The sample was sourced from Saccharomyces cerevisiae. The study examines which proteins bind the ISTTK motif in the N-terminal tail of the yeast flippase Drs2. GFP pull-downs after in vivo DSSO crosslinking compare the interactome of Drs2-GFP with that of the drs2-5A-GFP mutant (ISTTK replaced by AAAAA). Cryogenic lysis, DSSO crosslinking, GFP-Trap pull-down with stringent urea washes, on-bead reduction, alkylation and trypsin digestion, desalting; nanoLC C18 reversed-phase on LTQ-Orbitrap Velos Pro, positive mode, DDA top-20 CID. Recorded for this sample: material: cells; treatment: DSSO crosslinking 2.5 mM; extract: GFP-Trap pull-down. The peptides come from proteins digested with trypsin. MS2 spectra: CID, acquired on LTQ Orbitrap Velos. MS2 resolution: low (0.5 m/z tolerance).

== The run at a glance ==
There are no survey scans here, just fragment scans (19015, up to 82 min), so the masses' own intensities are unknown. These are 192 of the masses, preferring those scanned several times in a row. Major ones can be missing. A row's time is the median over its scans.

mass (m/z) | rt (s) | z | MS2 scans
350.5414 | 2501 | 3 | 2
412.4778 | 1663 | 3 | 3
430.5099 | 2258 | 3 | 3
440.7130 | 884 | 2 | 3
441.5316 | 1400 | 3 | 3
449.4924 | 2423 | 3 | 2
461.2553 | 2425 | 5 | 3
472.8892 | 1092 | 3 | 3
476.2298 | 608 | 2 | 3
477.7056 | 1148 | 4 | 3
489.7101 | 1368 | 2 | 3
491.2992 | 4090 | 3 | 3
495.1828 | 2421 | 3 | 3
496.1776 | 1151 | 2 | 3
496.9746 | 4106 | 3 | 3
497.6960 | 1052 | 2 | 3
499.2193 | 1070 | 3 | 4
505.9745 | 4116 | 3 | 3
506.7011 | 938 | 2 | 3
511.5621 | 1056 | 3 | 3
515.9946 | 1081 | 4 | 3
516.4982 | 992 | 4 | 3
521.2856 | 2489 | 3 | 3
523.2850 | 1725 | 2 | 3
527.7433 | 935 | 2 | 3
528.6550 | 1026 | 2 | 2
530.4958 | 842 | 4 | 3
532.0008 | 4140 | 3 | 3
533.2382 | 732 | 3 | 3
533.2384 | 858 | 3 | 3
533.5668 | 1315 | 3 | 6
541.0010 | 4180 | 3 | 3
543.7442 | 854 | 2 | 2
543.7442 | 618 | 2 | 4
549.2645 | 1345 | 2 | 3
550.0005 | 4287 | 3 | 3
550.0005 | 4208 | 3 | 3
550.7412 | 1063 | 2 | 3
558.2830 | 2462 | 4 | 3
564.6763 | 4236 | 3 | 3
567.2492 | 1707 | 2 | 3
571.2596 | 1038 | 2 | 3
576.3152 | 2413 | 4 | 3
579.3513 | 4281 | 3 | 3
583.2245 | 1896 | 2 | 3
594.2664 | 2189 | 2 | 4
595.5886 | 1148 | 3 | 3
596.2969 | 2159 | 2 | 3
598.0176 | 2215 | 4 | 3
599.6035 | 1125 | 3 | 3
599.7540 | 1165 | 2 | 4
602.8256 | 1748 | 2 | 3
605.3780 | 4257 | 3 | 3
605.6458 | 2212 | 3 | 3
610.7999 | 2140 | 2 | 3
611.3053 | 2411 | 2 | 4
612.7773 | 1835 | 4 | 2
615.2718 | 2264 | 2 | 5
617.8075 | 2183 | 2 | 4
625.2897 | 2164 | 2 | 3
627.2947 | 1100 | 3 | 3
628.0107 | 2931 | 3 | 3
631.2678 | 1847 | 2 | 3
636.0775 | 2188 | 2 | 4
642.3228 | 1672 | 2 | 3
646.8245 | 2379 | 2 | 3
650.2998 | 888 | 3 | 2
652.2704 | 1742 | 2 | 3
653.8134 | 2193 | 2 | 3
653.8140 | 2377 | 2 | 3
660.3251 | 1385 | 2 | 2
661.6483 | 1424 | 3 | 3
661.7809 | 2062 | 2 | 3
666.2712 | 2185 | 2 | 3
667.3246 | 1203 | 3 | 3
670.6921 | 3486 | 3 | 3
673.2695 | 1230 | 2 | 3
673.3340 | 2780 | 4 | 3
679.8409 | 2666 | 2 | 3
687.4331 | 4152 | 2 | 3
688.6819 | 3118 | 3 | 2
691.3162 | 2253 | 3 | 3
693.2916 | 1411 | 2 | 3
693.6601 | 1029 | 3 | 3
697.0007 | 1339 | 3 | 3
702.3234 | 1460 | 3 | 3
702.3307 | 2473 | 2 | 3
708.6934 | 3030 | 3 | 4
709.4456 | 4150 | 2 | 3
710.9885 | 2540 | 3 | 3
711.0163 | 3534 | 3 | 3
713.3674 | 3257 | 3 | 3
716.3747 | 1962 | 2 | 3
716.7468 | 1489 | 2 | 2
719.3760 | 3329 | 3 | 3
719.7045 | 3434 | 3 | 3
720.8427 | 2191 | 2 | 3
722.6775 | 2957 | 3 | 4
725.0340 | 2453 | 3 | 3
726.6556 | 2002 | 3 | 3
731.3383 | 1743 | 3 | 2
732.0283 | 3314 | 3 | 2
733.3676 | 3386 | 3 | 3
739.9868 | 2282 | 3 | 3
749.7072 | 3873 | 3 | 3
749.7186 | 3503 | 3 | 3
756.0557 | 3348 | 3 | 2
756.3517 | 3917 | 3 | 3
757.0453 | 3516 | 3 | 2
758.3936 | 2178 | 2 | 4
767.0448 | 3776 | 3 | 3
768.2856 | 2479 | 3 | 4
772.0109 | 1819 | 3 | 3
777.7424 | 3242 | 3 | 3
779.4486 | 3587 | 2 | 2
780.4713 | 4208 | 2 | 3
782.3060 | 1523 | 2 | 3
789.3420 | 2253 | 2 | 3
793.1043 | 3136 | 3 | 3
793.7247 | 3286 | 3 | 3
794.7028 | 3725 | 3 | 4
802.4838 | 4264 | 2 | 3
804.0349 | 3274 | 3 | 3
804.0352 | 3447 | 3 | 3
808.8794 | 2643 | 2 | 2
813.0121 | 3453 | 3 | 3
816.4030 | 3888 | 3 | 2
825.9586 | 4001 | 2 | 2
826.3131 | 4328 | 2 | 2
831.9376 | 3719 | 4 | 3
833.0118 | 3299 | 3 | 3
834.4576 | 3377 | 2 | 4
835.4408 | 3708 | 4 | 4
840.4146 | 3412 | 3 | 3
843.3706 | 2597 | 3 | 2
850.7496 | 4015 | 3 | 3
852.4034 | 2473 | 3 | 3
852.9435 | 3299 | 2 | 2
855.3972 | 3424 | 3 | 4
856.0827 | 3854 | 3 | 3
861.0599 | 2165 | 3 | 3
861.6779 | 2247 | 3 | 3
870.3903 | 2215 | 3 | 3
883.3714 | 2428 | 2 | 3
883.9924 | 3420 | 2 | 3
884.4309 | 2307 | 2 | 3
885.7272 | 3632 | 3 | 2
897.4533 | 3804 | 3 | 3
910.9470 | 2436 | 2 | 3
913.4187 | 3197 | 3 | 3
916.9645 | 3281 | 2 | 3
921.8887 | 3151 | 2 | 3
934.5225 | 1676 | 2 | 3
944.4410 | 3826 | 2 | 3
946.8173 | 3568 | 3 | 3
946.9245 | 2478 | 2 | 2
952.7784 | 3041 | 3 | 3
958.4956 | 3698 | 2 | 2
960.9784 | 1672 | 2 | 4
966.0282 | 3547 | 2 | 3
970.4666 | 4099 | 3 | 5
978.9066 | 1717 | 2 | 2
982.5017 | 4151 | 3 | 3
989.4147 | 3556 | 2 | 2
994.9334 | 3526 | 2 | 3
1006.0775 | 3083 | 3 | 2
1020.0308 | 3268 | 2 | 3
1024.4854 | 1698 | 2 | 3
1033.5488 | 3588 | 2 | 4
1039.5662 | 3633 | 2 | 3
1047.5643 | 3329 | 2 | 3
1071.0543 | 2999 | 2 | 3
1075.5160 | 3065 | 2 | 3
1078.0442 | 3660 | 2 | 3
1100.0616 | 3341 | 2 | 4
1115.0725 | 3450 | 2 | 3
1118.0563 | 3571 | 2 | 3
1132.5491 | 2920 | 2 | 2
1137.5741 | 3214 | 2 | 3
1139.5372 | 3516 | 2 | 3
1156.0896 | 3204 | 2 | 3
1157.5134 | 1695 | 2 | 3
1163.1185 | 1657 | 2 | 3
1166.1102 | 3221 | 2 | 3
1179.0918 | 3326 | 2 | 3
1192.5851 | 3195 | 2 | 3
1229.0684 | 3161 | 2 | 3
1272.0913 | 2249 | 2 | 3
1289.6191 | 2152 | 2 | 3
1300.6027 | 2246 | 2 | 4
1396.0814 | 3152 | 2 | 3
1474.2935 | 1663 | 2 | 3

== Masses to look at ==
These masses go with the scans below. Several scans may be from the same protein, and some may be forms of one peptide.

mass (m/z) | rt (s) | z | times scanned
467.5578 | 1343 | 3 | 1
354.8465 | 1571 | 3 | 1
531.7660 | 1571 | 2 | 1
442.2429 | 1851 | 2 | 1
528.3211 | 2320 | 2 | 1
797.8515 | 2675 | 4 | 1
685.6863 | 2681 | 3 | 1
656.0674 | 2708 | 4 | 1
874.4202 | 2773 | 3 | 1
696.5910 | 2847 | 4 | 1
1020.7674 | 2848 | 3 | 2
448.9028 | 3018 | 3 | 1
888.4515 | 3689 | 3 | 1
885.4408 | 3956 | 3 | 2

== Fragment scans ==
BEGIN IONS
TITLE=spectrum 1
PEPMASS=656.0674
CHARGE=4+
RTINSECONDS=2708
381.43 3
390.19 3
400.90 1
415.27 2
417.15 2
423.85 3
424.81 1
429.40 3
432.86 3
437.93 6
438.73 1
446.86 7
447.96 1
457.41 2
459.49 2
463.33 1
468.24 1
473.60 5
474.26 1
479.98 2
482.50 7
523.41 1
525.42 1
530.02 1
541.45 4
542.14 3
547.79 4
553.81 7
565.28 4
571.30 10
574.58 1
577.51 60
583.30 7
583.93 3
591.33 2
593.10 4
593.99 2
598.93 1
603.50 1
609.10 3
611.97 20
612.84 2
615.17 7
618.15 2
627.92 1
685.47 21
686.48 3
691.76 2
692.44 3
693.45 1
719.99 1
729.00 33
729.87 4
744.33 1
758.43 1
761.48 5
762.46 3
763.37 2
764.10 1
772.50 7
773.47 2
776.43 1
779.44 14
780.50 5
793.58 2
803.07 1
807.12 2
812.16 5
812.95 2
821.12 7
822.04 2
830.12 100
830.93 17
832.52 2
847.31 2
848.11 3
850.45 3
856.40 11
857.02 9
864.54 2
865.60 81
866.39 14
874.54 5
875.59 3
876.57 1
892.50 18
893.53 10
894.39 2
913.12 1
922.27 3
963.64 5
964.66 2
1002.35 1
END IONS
Explained peaks:
y11^2+ 611.97
y12^2+ +F 685.47
y14^2+ +SS 772.50
y15^2+ +N(+0.98) 830.12
y16^2+ +A 865.60
b6 692.44
b7 +S 779.44
b8 +L 892.50
b9 +A 963.64
y16-H2O^2+ 856.40
b7-H2O 761.48
b8-H2O 874.54
b5 or y16^3+ 577.51
y13^2+ or b14^2+ 729.00
b6 isotope 693.45
b7 isotope 780.50
b8 isotope 893.53
b9 isotope 964.66
Peptide call: VIHINDSLAN(+0.98)SSFGYSDNHISTTK
Probability: 0.90
From: Phospholipid-transporting ATPase DRS2 (DRS2, P39524)

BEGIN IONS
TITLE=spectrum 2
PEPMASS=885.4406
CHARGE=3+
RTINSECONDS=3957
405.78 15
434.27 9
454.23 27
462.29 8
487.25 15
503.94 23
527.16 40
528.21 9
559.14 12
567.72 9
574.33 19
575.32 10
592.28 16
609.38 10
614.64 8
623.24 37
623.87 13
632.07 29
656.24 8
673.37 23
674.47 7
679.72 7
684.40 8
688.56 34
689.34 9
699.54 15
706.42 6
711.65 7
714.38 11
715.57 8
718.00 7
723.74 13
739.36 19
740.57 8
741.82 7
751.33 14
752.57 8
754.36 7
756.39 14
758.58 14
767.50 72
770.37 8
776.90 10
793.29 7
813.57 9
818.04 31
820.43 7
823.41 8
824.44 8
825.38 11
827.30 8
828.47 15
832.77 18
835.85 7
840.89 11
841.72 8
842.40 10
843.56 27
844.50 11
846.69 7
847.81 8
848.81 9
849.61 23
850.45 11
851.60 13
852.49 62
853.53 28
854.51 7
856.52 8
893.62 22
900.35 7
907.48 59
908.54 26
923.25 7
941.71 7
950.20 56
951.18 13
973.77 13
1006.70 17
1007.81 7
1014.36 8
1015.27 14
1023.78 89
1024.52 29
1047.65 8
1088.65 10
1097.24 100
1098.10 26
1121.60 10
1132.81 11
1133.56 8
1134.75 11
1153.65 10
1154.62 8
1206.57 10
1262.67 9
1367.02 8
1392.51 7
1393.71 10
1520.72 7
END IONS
Explained peaks:
y4 487.25
y5 +S 574.33
y6 +V 673.37
y7^2+ +H 405.78
y8 +P 907.48
y9 +V 1006.70
y9^2+ 503.94
y10 +Q 1134.75
y11 +Q 1262.67
y11^2+ 632.07
y12^2+ +I 688.56
y14^2+ +SA 767.50
y15^2+ +T 818.04
y16^2+ +C(+47.98) 893.62
y17^2+ +L 950.20
y18^2+ +F 1023.78
y19^2+ +F 1097.24
y20^2+ +L 1153.65
b4 462.29
b5 +F 609.38
b6 +F 756.39
b9 +LC(+47.98)T 1121.60
b12 +SAI 1392.51
b13 +Q 1520.72
b16^2+ +QVP 923.25
b5-NH3 592.28
b6-NH3 739.36
b7-NH3 852.49
y5 isotope 575.32
y6 isotope 674.47
b7-NH3 isotope 853.53
y8 isotope 908.54
y9 isotope 1007.81
Peptide call: YANLFFLC(+47.98)TSAIQQVPHVSPTNR
Probability: 0.90
From: Phospholipid-transporting ATPase DRS2 (DRS2, P39524)

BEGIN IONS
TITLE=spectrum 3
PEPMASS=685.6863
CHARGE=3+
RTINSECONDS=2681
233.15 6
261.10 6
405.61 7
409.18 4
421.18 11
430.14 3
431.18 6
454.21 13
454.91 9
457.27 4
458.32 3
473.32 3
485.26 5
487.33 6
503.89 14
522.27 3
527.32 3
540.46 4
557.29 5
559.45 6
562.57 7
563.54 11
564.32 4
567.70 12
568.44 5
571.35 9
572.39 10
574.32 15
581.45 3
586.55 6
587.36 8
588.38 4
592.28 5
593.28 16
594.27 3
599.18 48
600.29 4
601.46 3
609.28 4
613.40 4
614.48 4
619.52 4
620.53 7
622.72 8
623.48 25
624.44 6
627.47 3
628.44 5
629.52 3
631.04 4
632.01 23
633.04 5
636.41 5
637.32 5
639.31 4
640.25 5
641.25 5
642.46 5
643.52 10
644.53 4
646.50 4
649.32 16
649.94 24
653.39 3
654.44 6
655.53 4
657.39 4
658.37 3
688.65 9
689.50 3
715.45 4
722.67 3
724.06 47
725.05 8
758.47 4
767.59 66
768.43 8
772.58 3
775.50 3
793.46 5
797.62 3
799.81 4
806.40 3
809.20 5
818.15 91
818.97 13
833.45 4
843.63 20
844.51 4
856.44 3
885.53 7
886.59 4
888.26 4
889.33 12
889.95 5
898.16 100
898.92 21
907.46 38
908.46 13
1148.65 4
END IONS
Compared with scan 2, this peptide measures about 599.26 Da lighter. Shared peaks include that scan's y4, y5, y8, y9^2+, y11^2+, y12^2+, y14^2+ and y15^2+. Moved by the same mass, divided by the ion's charge: that scan's b9 to 522.27 (b4 here), b16^2+ to 623.48 (b11^2+ here), y18^2+ to 724.06 (y13^2+ here).
Explained peaks:
y4 487.33
y5 +S 574.32
y8 +PHV 907.46
y8^2+ 454.21
y9^2+ +V 503.89
y10^2+ +Q 567.70
y11^2+ +Q 632.01
y12^2+ +I 688.65
y13^2+ +A 724.06
y14^2+ +S 767.59
y15^2+ +T 818.15
y16^2+ +C(+57.02) 898.16
y16^3+ 599.18
b2 +FL 261.10
b3 +C(+57.02) 421.18
b4 +T 522.27
b5 +S 609.28
b10 1148.65
b11^2+ +P 623.48
a2 233.15
y8 isotope 908.46
Peptide call: FLC(+57.02)TSAIQQVPHVSPTNR
Probability: 0.99
From: Phospholipid-transporting ATPase DRS2 (DRS2, P39524)

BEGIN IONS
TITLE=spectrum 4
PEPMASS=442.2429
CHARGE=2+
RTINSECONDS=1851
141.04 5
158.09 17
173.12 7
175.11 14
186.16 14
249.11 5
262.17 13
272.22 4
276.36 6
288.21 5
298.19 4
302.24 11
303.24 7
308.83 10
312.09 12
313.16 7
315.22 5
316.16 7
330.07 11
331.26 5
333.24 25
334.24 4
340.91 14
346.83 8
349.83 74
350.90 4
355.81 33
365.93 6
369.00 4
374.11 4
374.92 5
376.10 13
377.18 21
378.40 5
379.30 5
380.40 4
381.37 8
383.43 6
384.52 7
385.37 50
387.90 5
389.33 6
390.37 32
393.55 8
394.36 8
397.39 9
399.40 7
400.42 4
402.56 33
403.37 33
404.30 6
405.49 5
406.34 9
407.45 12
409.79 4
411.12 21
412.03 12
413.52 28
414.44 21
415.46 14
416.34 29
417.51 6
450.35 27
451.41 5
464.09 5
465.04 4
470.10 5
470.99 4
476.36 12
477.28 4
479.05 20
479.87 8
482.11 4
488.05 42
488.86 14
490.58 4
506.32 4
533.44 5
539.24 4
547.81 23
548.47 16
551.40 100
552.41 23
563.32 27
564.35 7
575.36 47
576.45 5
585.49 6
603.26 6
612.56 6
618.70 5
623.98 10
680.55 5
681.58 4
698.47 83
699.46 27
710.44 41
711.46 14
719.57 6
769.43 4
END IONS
Explained peaks:
y1 +R 175.11
y3 +FK 450.35
y4 +T 551.40
y5 +F 698.47
y5^2+ 349.83
y6 +A 769.43
y6^2+ 385.37
b2 +NA 186.16
b3 +F 333.24
y4-H2O 533.44
b3-H2O 315.22
b3-NH3 316.16
b4-H2O 416.34
b5-H2O 563.32
a2 or y1-NH3 158.09
b4-H2O isotope 417.51
y3 isotope 451.41
y4 isotope 552.41
y5 isotope 699.46
Peptide call: NAFTFKR
Probability: 0.99
From: Phospholipid-transporting ATPase DRS2 (DRS2, P39524)

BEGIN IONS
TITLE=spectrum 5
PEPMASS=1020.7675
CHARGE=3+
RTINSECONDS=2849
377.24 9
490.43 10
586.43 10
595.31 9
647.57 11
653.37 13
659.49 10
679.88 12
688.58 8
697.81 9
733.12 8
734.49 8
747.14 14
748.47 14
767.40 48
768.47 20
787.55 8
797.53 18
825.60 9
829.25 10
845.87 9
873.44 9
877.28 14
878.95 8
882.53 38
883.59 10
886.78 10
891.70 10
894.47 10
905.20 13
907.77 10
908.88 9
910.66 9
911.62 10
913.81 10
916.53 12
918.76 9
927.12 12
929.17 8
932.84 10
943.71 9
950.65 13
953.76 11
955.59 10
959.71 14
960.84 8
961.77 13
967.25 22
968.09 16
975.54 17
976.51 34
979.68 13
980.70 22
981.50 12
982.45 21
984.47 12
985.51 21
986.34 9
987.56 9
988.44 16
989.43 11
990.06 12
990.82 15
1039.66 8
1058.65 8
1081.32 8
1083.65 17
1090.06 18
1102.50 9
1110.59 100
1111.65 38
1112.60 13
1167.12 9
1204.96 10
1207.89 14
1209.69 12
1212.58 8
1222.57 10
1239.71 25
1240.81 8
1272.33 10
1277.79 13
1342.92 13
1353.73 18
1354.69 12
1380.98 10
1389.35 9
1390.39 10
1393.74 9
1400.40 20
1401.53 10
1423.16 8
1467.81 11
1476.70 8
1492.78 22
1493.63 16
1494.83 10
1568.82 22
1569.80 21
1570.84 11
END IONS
Explained peaks:
y3 +DSR 377.24
y4 +L 490.43
y5 +Y 653.37
y6 +N 767.40
y7 +D 882.53
y9 +LD 1110.59
y10 +E 1239.71
y11 +N 1353.73
y12 +N 1467.81
y12^2+ 734.49
y13 +T 1568.82
y16^2+ +NAV 927.12
y20^2+ 1207.89
y21^2+ +E 1272.33
y23^2+ +SF 1389.35
b12 1393.74
b13 +V 1492.78
b13^2+ 747.14
b14^2+ +T 797.53
b16^2+ +NN 911.62
b19^2+ +ELD 1090.06
b23^2+ 1342.92
b24^2+ +D 1400.40
y6 isotope 768.47
y7 isotope 883.59
y9 isotope 1111.65
y10 isotope 1240.81
y11 isotope 1354.69
b13 isotope 1493.63
y13 isotope 1569.80
Peptide call: GPESFEM(+15.99)NHYNAVTNNELDDNYLDSR
Probability: 0.98
From: Phospholipid-transporting ATPase DRS2 (DRS2, P39524)

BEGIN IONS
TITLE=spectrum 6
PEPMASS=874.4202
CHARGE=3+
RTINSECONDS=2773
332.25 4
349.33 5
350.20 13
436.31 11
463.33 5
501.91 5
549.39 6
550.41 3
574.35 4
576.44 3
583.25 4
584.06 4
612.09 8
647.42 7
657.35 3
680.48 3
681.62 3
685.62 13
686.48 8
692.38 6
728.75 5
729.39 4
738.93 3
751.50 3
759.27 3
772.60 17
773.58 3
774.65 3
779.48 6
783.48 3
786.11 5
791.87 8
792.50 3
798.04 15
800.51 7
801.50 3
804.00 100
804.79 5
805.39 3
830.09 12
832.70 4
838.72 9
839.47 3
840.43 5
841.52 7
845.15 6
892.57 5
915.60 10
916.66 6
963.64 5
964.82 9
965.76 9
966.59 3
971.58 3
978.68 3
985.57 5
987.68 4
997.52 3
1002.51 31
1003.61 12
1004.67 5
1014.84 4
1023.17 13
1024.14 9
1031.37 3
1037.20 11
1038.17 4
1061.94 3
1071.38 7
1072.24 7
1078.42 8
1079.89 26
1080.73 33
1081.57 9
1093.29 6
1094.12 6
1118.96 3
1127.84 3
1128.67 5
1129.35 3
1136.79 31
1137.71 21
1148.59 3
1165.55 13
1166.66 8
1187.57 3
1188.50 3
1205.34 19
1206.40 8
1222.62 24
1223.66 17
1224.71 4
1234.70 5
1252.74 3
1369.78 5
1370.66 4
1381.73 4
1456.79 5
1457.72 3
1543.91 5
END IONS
The same neutral mass as scan 1, in a different charge state. Recurring here: that scan's b6, b7, b8, b9, y11^2+, y12^2+, y14^2+ and y15^2+.
Explained peaks:
y3 +TTK 349.33
y4 +S 436.31
y5 +I 549.39
y7 +NH 800.51
y8 +D 915.60
y9 +S 1002.51
y10 +Y 1165.55
y11 +G 1222.62
y11^2+ 612.09
y12 +F 1369.78
y12^2+ 685.62
y14^2+ +SS 772.60
y15^2+ +N(+0.98) 830.09
y19^2+ 1023.17
y20^2+ +N 1079.89
y21^2+ +I 1136.79
y22^2+ +H 1205.34
y22^3+ 804.00
b3 +VIH 350.20
b4 +I 463.33
b6 +ND 692.38
b7 +S 779.48
b8 +L 892.57
b9 +A 963.64
b19^2+ 1037.20
b22^2+ +IST 1187.57
b13-H2O 1381.73
y22-H2O^3+ or y22-NH3^3+ 798.04
y7 isotope 801.50
y8 isotope 916.66
y9 isotope 1003.61
y10 isotope 1166.66
y11 isotope 1223.66
y12 isotope 1370.66
Peptide call: VIHINDSLAN(+0.98)SSFGYSDNHISTTK
Probability: 0.95
From: Phospholipid-transporting ATPase DRS2 (DRS2, P39524)

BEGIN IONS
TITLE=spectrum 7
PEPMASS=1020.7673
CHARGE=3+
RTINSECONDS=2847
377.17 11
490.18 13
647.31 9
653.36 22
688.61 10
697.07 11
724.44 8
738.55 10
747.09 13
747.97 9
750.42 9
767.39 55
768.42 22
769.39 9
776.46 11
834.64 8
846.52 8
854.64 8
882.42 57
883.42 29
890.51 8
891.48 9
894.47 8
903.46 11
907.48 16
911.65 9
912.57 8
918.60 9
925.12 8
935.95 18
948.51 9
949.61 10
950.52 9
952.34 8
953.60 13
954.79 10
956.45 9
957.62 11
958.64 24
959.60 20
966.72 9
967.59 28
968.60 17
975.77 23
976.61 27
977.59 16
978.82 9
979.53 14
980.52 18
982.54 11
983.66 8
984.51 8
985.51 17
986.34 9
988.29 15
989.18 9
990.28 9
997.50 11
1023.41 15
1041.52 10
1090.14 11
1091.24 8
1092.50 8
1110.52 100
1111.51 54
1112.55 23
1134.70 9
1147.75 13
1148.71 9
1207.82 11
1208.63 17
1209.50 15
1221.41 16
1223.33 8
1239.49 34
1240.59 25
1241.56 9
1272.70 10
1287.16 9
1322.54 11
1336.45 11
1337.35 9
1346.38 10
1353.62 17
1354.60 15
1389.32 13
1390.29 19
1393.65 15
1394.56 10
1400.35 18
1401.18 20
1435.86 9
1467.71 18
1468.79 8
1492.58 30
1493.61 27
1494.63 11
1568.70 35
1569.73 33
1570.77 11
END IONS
Same precursor as scan 5 and at about the same time. Shared peaks include scan 5's y7, y9, y10, y11, y12, y13, y20^2+ and y23^2+.
Explained peaks:
y3 +DSR 377.17
y4 +L 490.18
y5 +Y 653.36
y6 +N 767.39
y7 +D 882.42
y8 +D 997.50
y9 +L 1110.52
y10 +E 1239.49
y11 +N 1353.62
y12 +N 1467.71
y13 +T 1568.70
y14^2+ +V 834.64
y20^2+ 1207.82
y23^2+ +SFE 1389.32
b6 647.31
b11 1322.54
b12 +A 1393.65
b13 +V 1492.58
b13^2+ 747.09
b15^2+ +TN 854.64
b16^2+ +N 911.65
b19^2+ +ELD 1090.14
b20^2+ +D 1147.75
b24^2+ 1400.35
y9-H2O 1092.50
b8-H2O 890.51
y6 isotope 768.42
y7 isotope 883.42
y9 isotope 1111.51
y10 isotope 1240.59
y11 isotope 1354.60
b12 isotope 1394.56
y12 isotope 1468.79
b13 isotope 1493.61
y13 isotope 1569.73
Peptide call: GPESFEM(+15.99)NHYNAVTNNELDDNYLDSR
Probability: 0.98
From: Phospholipid-transporting ATPase DRS2 (DRS2, P39524)

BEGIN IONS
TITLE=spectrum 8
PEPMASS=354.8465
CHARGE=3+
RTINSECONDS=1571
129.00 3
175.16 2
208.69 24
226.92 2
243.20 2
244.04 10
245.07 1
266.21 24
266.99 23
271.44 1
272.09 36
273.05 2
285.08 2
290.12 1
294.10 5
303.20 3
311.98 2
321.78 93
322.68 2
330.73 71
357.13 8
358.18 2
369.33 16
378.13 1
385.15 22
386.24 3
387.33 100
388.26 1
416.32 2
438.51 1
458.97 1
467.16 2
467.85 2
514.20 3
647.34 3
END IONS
Explained peaks:
y2 +KR 303.20
y3^2+ +I 208.69
y4^2+ +D 266.21
y5^2+ +E 330.73
y6^2+ +I 387.33
y7^3+ +C(+57.02) 311.98
b5 647.34
y5-H2O^2+ 321.78
b2-H2O 272.09
b3-H2O 385.15
b3-H2O isotope 386.24
Peptide call: EC(+57.02)IEDIKR
Probability: 0.99
From: Phospholipid-transporting ATPase DRS2 (DRS2, P39524)

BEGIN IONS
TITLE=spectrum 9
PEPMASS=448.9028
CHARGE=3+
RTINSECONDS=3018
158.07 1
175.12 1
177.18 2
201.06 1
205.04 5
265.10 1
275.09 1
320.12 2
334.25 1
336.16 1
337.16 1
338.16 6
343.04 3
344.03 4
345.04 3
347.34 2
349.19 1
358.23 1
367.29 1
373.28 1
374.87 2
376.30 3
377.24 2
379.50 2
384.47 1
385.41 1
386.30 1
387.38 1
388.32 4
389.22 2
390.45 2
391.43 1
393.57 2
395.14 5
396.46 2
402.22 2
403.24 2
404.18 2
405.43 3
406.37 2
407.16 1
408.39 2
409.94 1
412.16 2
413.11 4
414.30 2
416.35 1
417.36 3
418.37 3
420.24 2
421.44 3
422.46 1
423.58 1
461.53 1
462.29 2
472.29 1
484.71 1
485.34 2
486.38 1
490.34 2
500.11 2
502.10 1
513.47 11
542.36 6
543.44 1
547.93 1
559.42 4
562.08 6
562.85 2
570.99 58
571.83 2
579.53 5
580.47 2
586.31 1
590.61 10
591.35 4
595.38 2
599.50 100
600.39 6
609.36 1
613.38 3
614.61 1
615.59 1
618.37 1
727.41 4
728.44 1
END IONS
Explained peaks:
y4 542.36
y5 +A 613.38
y6 +N 727.41
y9^2+ +GLK 513.47
y10^2+ +N(+0.98) 570.99
y11^2+ +G 599.50
b2 +FG 205.04
b3 +N(+0.98) 320.12
b8^2+ 402.22
y11-H2O^2+ or b11-H2O^2+ 590.61
y4 isotope 543.44
y6 isotope 728.44
Peptide call: FGN(+0.98)GLKNAFTFK
Probability: 0.99
From: Phospholipid-transporting ATPase DRS2 (DRS2, P39524)

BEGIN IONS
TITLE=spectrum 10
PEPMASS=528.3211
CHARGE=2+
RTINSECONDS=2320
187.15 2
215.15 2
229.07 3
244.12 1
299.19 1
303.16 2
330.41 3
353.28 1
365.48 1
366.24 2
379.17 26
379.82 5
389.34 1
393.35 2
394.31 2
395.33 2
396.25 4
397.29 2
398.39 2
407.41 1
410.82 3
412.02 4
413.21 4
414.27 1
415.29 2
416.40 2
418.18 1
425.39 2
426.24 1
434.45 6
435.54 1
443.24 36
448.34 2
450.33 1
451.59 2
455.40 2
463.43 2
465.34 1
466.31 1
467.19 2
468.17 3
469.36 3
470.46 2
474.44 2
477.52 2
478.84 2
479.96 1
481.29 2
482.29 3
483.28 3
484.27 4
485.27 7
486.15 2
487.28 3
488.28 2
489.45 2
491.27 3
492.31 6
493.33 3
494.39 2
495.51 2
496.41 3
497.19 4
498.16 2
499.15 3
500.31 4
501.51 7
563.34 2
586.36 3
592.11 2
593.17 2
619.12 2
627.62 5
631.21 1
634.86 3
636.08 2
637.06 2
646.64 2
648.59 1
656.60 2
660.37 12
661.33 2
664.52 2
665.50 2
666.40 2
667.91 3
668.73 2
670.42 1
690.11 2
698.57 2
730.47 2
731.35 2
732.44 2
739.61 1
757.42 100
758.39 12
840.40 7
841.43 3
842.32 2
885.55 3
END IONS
Explained peaks:
y3 +FAR 393.35
y6 +PGL 660.37
y7 +P 757.42
y8 +K 885.55
y8^2+ 443.24
b4 396.25
b4-NH3 or y7^2+ 379.17
y6 isotope 661.33
y7 isotope 758.39
Peptide call: AVKPPGLFAR
Probability: 0.99
From: Phospholipid-transporting ATPase DRS2 (DRS2, P39524)

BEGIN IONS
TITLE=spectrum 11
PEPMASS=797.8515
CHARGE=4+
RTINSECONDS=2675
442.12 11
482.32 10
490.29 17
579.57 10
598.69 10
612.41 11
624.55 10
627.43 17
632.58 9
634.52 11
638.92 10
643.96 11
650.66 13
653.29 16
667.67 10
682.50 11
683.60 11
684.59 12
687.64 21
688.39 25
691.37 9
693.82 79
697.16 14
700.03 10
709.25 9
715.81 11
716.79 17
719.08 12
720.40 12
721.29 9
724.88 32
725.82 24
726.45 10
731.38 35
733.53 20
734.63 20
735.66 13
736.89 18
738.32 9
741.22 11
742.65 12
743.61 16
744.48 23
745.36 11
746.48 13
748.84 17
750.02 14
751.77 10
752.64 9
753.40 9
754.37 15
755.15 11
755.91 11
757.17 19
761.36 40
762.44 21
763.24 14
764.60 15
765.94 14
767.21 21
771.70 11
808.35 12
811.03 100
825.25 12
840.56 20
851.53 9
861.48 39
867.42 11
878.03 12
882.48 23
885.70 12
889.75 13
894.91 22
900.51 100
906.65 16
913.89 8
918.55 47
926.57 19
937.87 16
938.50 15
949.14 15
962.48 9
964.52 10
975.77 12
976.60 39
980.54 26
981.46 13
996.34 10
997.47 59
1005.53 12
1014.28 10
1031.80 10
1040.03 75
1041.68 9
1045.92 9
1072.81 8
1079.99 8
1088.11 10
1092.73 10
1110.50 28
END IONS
Compared with scan 5, the neutral mass is about 128.10 Da heavier. Recurring here: that scan's y4, y5, y7 and y9. Shifted by that mass, divided by the ion's charge: scan 5's b13^2+ to 811.03 (b14^2+ here), b14^2+ to 861.48 (b15^2+ here).
Explained peaks:
y4 490.29
y5 +Y 653.29
y7 +DN 882.48
y8 +D 997.47
y9 +L 1110.50
b13^2+ 761.36
b14^2+ +V 811.03
b15^2+ +T 861.48
b16^2+ +N 918.55
b18^2+ +NE 1040.03
b18^3+ 693.82
b19^3+ +L 731.38
b23^3+ 900.51
b25^3+ +LD 976.60
Peptide call: KGPESFEM(+15.99)NHYNAVTNNELDDNYLDSR
Probability: 0.98
From: Phospholipid-transporting ATPase DRS2 (DRS2, P39524)

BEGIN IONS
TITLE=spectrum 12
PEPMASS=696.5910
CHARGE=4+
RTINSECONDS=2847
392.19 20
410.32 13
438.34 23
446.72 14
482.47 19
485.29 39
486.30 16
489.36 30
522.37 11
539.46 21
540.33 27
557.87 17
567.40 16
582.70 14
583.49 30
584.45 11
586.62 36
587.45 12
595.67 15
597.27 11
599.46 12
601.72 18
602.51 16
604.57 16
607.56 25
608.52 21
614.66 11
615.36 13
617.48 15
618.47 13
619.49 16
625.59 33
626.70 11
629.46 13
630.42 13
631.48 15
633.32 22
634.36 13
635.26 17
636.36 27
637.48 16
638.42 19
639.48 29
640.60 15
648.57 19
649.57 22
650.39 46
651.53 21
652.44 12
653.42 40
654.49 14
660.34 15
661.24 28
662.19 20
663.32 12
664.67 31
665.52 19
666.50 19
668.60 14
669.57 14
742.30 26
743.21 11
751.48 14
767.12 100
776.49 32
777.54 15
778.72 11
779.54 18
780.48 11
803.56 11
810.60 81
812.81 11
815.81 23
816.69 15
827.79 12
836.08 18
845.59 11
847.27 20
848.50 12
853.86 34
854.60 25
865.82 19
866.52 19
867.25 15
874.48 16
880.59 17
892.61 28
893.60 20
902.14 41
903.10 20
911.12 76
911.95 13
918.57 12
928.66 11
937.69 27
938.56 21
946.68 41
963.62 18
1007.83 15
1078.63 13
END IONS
Explained peaks:
y9 1078.63
y13^2+ 767.12
y14^2+ +S 810.60
y17^2+ +ANS 946.68
b7 779.54
b8 +L 892.61
b9^2+ or y8^2+ 482.47
y15^2+ or b16^2+ 853.86
b17-H2O^2+ or y16-H2O^2+ 902.14
y16^2+ or b17^2+ 911.12
b9 or y8 963.62
b7 isotope 780.48
b8 isotope 893.60
Peptide call: VIHINDSLANSSFGYSDNHISTTKY
Probability: 0.30
Lower-ranked matches: something else - 0.70
From: Phospholipid-transporting ATPase DRS2 (DRS2, P39524), if the peptide is right

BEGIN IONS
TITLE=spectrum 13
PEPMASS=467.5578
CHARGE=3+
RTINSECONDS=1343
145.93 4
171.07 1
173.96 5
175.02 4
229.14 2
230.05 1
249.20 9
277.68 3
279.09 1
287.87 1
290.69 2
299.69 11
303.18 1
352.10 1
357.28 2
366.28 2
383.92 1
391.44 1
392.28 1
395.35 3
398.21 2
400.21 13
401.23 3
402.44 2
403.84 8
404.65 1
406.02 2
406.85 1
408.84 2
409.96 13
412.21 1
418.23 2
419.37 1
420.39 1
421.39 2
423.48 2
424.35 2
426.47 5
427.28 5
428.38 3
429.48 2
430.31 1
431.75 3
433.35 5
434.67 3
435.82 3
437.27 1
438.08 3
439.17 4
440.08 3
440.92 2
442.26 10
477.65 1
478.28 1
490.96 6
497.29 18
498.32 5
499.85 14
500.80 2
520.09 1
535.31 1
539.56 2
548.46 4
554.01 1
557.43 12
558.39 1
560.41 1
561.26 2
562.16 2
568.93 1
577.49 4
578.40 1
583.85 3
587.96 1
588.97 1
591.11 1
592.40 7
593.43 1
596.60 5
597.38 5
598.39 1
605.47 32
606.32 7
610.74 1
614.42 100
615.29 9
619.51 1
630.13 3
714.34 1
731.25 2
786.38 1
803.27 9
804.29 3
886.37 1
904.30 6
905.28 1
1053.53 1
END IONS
Explained peaks:
y3 +PKR 400.21
y4 +P 497.29
y4^2+ 249.20
y5^2+ +T 299.69
y7^2+ +RE 442.26
y8^2+ +D 499.85
y9^2+ +D 557.43
y10^2+ +N 614.42
b1 +(+42.01)-M 173.96
b6 803.27
b7 +T 904.30
y7-H2O^2+ 433.35
a1 145.93
y10^3+ or b10^3+ 409.96
y10-H2O^2+ or b10-NH3^2+ 605.47
y3 isotope 401.23
y4 isotope 498.32
b6 isotope 804.29
b7 isotope 905.28
Peptide call: (+42.01)-MNDDRETPPKR
Probability: 0.99
From: Phospholipid-transporting ATPase DRS2 (DRS2, P39524)

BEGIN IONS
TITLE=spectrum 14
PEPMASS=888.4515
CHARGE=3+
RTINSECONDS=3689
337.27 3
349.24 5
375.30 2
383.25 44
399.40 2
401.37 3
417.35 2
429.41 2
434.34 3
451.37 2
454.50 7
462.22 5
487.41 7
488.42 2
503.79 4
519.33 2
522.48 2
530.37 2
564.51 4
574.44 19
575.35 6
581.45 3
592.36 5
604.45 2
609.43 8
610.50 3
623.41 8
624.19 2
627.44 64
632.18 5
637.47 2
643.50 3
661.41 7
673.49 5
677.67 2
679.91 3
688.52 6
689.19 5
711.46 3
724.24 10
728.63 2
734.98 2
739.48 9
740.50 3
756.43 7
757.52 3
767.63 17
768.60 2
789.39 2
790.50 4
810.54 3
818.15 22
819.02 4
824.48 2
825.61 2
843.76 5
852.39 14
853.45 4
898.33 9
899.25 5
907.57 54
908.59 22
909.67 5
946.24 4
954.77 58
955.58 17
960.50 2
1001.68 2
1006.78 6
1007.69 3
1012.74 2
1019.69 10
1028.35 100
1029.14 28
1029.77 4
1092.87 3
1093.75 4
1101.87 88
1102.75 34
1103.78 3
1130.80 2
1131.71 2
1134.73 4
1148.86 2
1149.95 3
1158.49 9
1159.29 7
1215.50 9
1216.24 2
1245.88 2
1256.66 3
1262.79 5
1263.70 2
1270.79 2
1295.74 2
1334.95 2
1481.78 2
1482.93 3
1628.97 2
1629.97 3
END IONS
Relative to scan 2, this peptide measures about 9.03 Da heavier. Recurring here: scan 2's y8, y9, y10, y11, y11^2+, y12^2+, y14^2+ and y15^2+. Moved by the same mass, divided by the ion's charge: that scan's y16^2+ to 898.33, y17^2+ to 954.77, y18^2+ to 1028.35, y19^2+ to 1101.87, y20^2+ to 1158.49.
Explained peaks:
y4 487.41
y5 +S 574.44
y6 +V 673.49
y6^2+ 337.27
y7 +H 810.54
y8 +P 907.57
y9 +V 1006.78
y10 +Q 1134.73
y11 +Q 1262.79
y11^2+ 632.18
y12^2+ +I 688.52
y13^2+ +A 724.24
y14^2+ +S 767.63
y15^2+ +T 818.15
y16^2+ +C(+57.02) 898.33
y17^2+ +L 954.77
y18^2+ +F 1028.35
y19^2+ +F 1101.87
y20^2+ +L 1158.49
y21^2+ +N 1215.50
b3 +YAN 349.24
b5 +LF 609.43
b6 +F 756.43
b5-NH3 592.36
b6-NH3 739.48
a4 434.34
y4 isotope 488.42
y5 isotope 575.35
b5 isotope 610.50
b6-NH3 isotope 740.50
b6 isotope 757.52
y8 isotope 908.59
y9 isotope 1007.69
y11 isotope 1263.70
Peptide call: YANLFFLC(+57.02)TSAIQQVPHVSPTNR
Probability: 0.99
From: Phospholipid-transporting ATPase DRS2 (DRS2, P39524)

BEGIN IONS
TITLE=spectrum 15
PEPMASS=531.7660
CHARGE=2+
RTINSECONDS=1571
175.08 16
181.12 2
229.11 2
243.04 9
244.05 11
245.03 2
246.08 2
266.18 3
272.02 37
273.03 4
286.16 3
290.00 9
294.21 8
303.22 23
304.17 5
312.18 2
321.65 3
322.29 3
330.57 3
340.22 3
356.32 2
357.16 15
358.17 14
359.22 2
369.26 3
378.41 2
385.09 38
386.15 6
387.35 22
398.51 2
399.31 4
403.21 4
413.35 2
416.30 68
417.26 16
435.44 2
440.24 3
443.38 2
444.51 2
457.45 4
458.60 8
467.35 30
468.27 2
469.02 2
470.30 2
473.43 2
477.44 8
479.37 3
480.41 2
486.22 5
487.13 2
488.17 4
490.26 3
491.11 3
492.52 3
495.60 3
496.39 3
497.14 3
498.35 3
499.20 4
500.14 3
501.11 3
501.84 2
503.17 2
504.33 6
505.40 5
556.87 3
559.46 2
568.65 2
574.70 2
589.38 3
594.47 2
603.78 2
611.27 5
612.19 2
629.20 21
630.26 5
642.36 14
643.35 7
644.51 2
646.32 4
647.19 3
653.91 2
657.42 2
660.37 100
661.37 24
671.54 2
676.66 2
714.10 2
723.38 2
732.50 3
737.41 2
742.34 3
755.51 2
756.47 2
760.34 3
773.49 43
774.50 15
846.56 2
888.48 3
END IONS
Explained peaks:
y1 +R 175.08
y2 +K 303.22
y3 +I 416.30
y5 +ED 660.37
y6 +I 773.49
y6^2+ 387.35
y7^2+ +C(+57.02) 467.35
b2 +EC(+57.02) 290.00
b3 +I 403.21
b6 +EDI 760.34
b7 +K 888.48
y2-NH3 286.16
y3-NH3 399.31
y5-H2O 642.36
y6-H2O 755.51
y6-NH3 756.47
b2-H2O 272.02
b3-H2O 385.09
b5-H2O 629.20
b6-H2O 742.34
b3-H2O isotope 386.15
y3 isotope 417.26
b5-H2O isotope 630.26
y5 isotope 661.37
y6 isotope 774.50
Peptide call: EC(+57.02)IEDIKR
Probability: 0.99
From: Phospholipid-transporting ATPase DRS2 (DRS2, P39524)

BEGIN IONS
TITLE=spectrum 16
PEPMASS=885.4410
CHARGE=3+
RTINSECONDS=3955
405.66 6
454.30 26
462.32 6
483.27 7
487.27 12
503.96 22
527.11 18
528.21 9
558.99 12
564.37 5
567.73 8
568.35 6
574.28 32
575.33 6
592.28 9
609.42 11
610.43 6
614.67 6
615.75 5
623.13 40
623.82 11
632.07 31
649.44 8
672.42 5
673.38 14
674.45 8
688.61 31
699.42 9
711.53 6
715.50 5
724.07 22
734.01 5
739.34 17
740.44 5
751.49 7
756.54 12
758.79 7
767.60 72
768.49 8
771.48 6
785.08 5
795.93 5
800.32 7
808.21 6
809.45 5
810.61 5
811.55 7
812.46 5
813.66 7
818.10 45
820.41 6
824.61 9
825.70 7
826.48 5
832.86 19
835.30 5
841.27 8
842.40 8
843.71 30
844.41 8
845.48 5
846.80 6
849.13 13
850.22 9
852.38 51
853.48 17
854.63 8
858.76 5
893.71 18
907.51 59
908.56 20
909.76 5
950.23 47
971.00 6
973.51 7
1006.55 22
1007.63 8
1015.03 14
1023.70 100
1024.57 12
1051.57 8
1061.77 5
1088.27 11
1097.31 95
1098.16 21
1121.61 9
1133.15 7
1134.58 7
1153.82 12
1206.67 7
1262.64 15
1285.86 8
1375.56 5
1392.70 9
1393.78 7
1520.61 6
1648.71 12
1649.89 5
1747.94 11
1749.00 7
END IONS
The same precursor as scan 2 and at about the same time. Shared peaks include scan 2's y12^2+, y14^2+, y15^2+, y16^2+, y17^2+, y18^2+, y19^2+ and y20^2+.
Explained peaks:
y4 487.27
y5 +S 574.28
y6 +V 673.38
y8 +PH 907.51
y8^2+ 454.30
y9 +V 1006.55
y9^2+ 503.96
y10 +Q 1134.58
y10^2+ 567.73
y11 +Q 1262.64
y11^2+ 632.07
y12^2+ +I 688.61
y13^2+ +A 724.07
y14^2+ +S 767.60
y15^2+ +T 818.10
y16^2+ +C(+47.98) 893.71
y17^2+ +L 950.23
y18^2+ +F 1023.70
y19^2+ +F 1097.31
y20^2+ +L 1153.82
b4 462.32
b5 +F 609.42
b9 1121.61
b12 +SAI 1392.70
b13 +Q 1520.61
b14 +Q 1648.71
b15 +V 1747.94
b20^2+ 1133.15
y19-H2O^2+ 1088.27
b5-NH3 592.28
b6-NH3 739.34
b7-NH3 852.38
y5 isotope 575.33
y6 isotope 674.45
b6-NH3 isotope 740.44
b7-NH3 isotope 853.48
y8 isotope 908.56
y9 isotope 1007.63
b12 isotope 1393.78
b14 isotope 1649.89
b15 isotope 1749.00
Peptide call: YANLFFLC(+47.98)TSAIQQVPHVSPTNR
Probability: 0.90
From: Phospholipid-transporting ATPase DRS2 (DRS2, P39524)

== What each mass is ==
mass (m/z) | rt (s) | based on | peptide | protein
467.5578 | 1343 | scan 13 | (+42.01)-MNDDRETPPKR | DRS2
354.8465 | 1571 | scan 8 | EC(+57.02)IEDIKR | DRS2
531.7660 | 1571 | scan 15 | EC(+57.02)IEDIKR | DRS2
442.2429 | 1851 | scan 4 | NAFTFKR | DRS2
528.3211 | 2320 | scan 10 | AVKPPGLFAR | DRS2
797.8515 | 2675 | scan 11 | KGPESFEM(+15.99)NHYNAVTNNELDDNYLDSR | DRS2
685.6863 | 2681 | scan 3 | FLC(+57.02)TSAIQQVPHVSPTNR | DRS2
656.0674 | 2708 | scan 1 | VIHINDSLAN(+0.98)SSFGYSDNHISTTK | DRS2
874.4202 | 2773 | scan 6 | VIHINDSLAN(+0.98)SSFGYSDNHISTTK | DRS2
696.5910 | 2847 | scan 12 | VIHINDSLANSSFGYSDNHISTTKY (only a guess) | DRS2, if the peptide is right
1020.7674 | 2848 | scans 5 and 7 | GPESFEM(+15.99)NHYNAVTNNELDDNYLDSR | DRS2
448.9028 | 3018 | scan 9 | FGN(+0.98)GLKNAFTFK | DRS2
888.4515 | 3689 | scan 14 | YANLFFLC(+57.02)TSAIQQVPHVSPTNR | DRS2
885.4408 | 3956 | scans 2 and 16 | YANLFFLC(+47.98)TSAIQQVPHVSPTNR | DRS2

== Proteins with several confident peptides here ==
- Scans 1, 2, 3, 4, 5, 6, 7, 8, 9, 10, 11, 13, 14, 15 and 16: 10 peptides of Phospholipid-transporting ATPase DRS2 (DRS2, P39524). These scans cover residues 1-11, 105-127, 129-155, 184-207, 225-247 and 265-272 of its 1355 residues. Scan 12 may belong here too.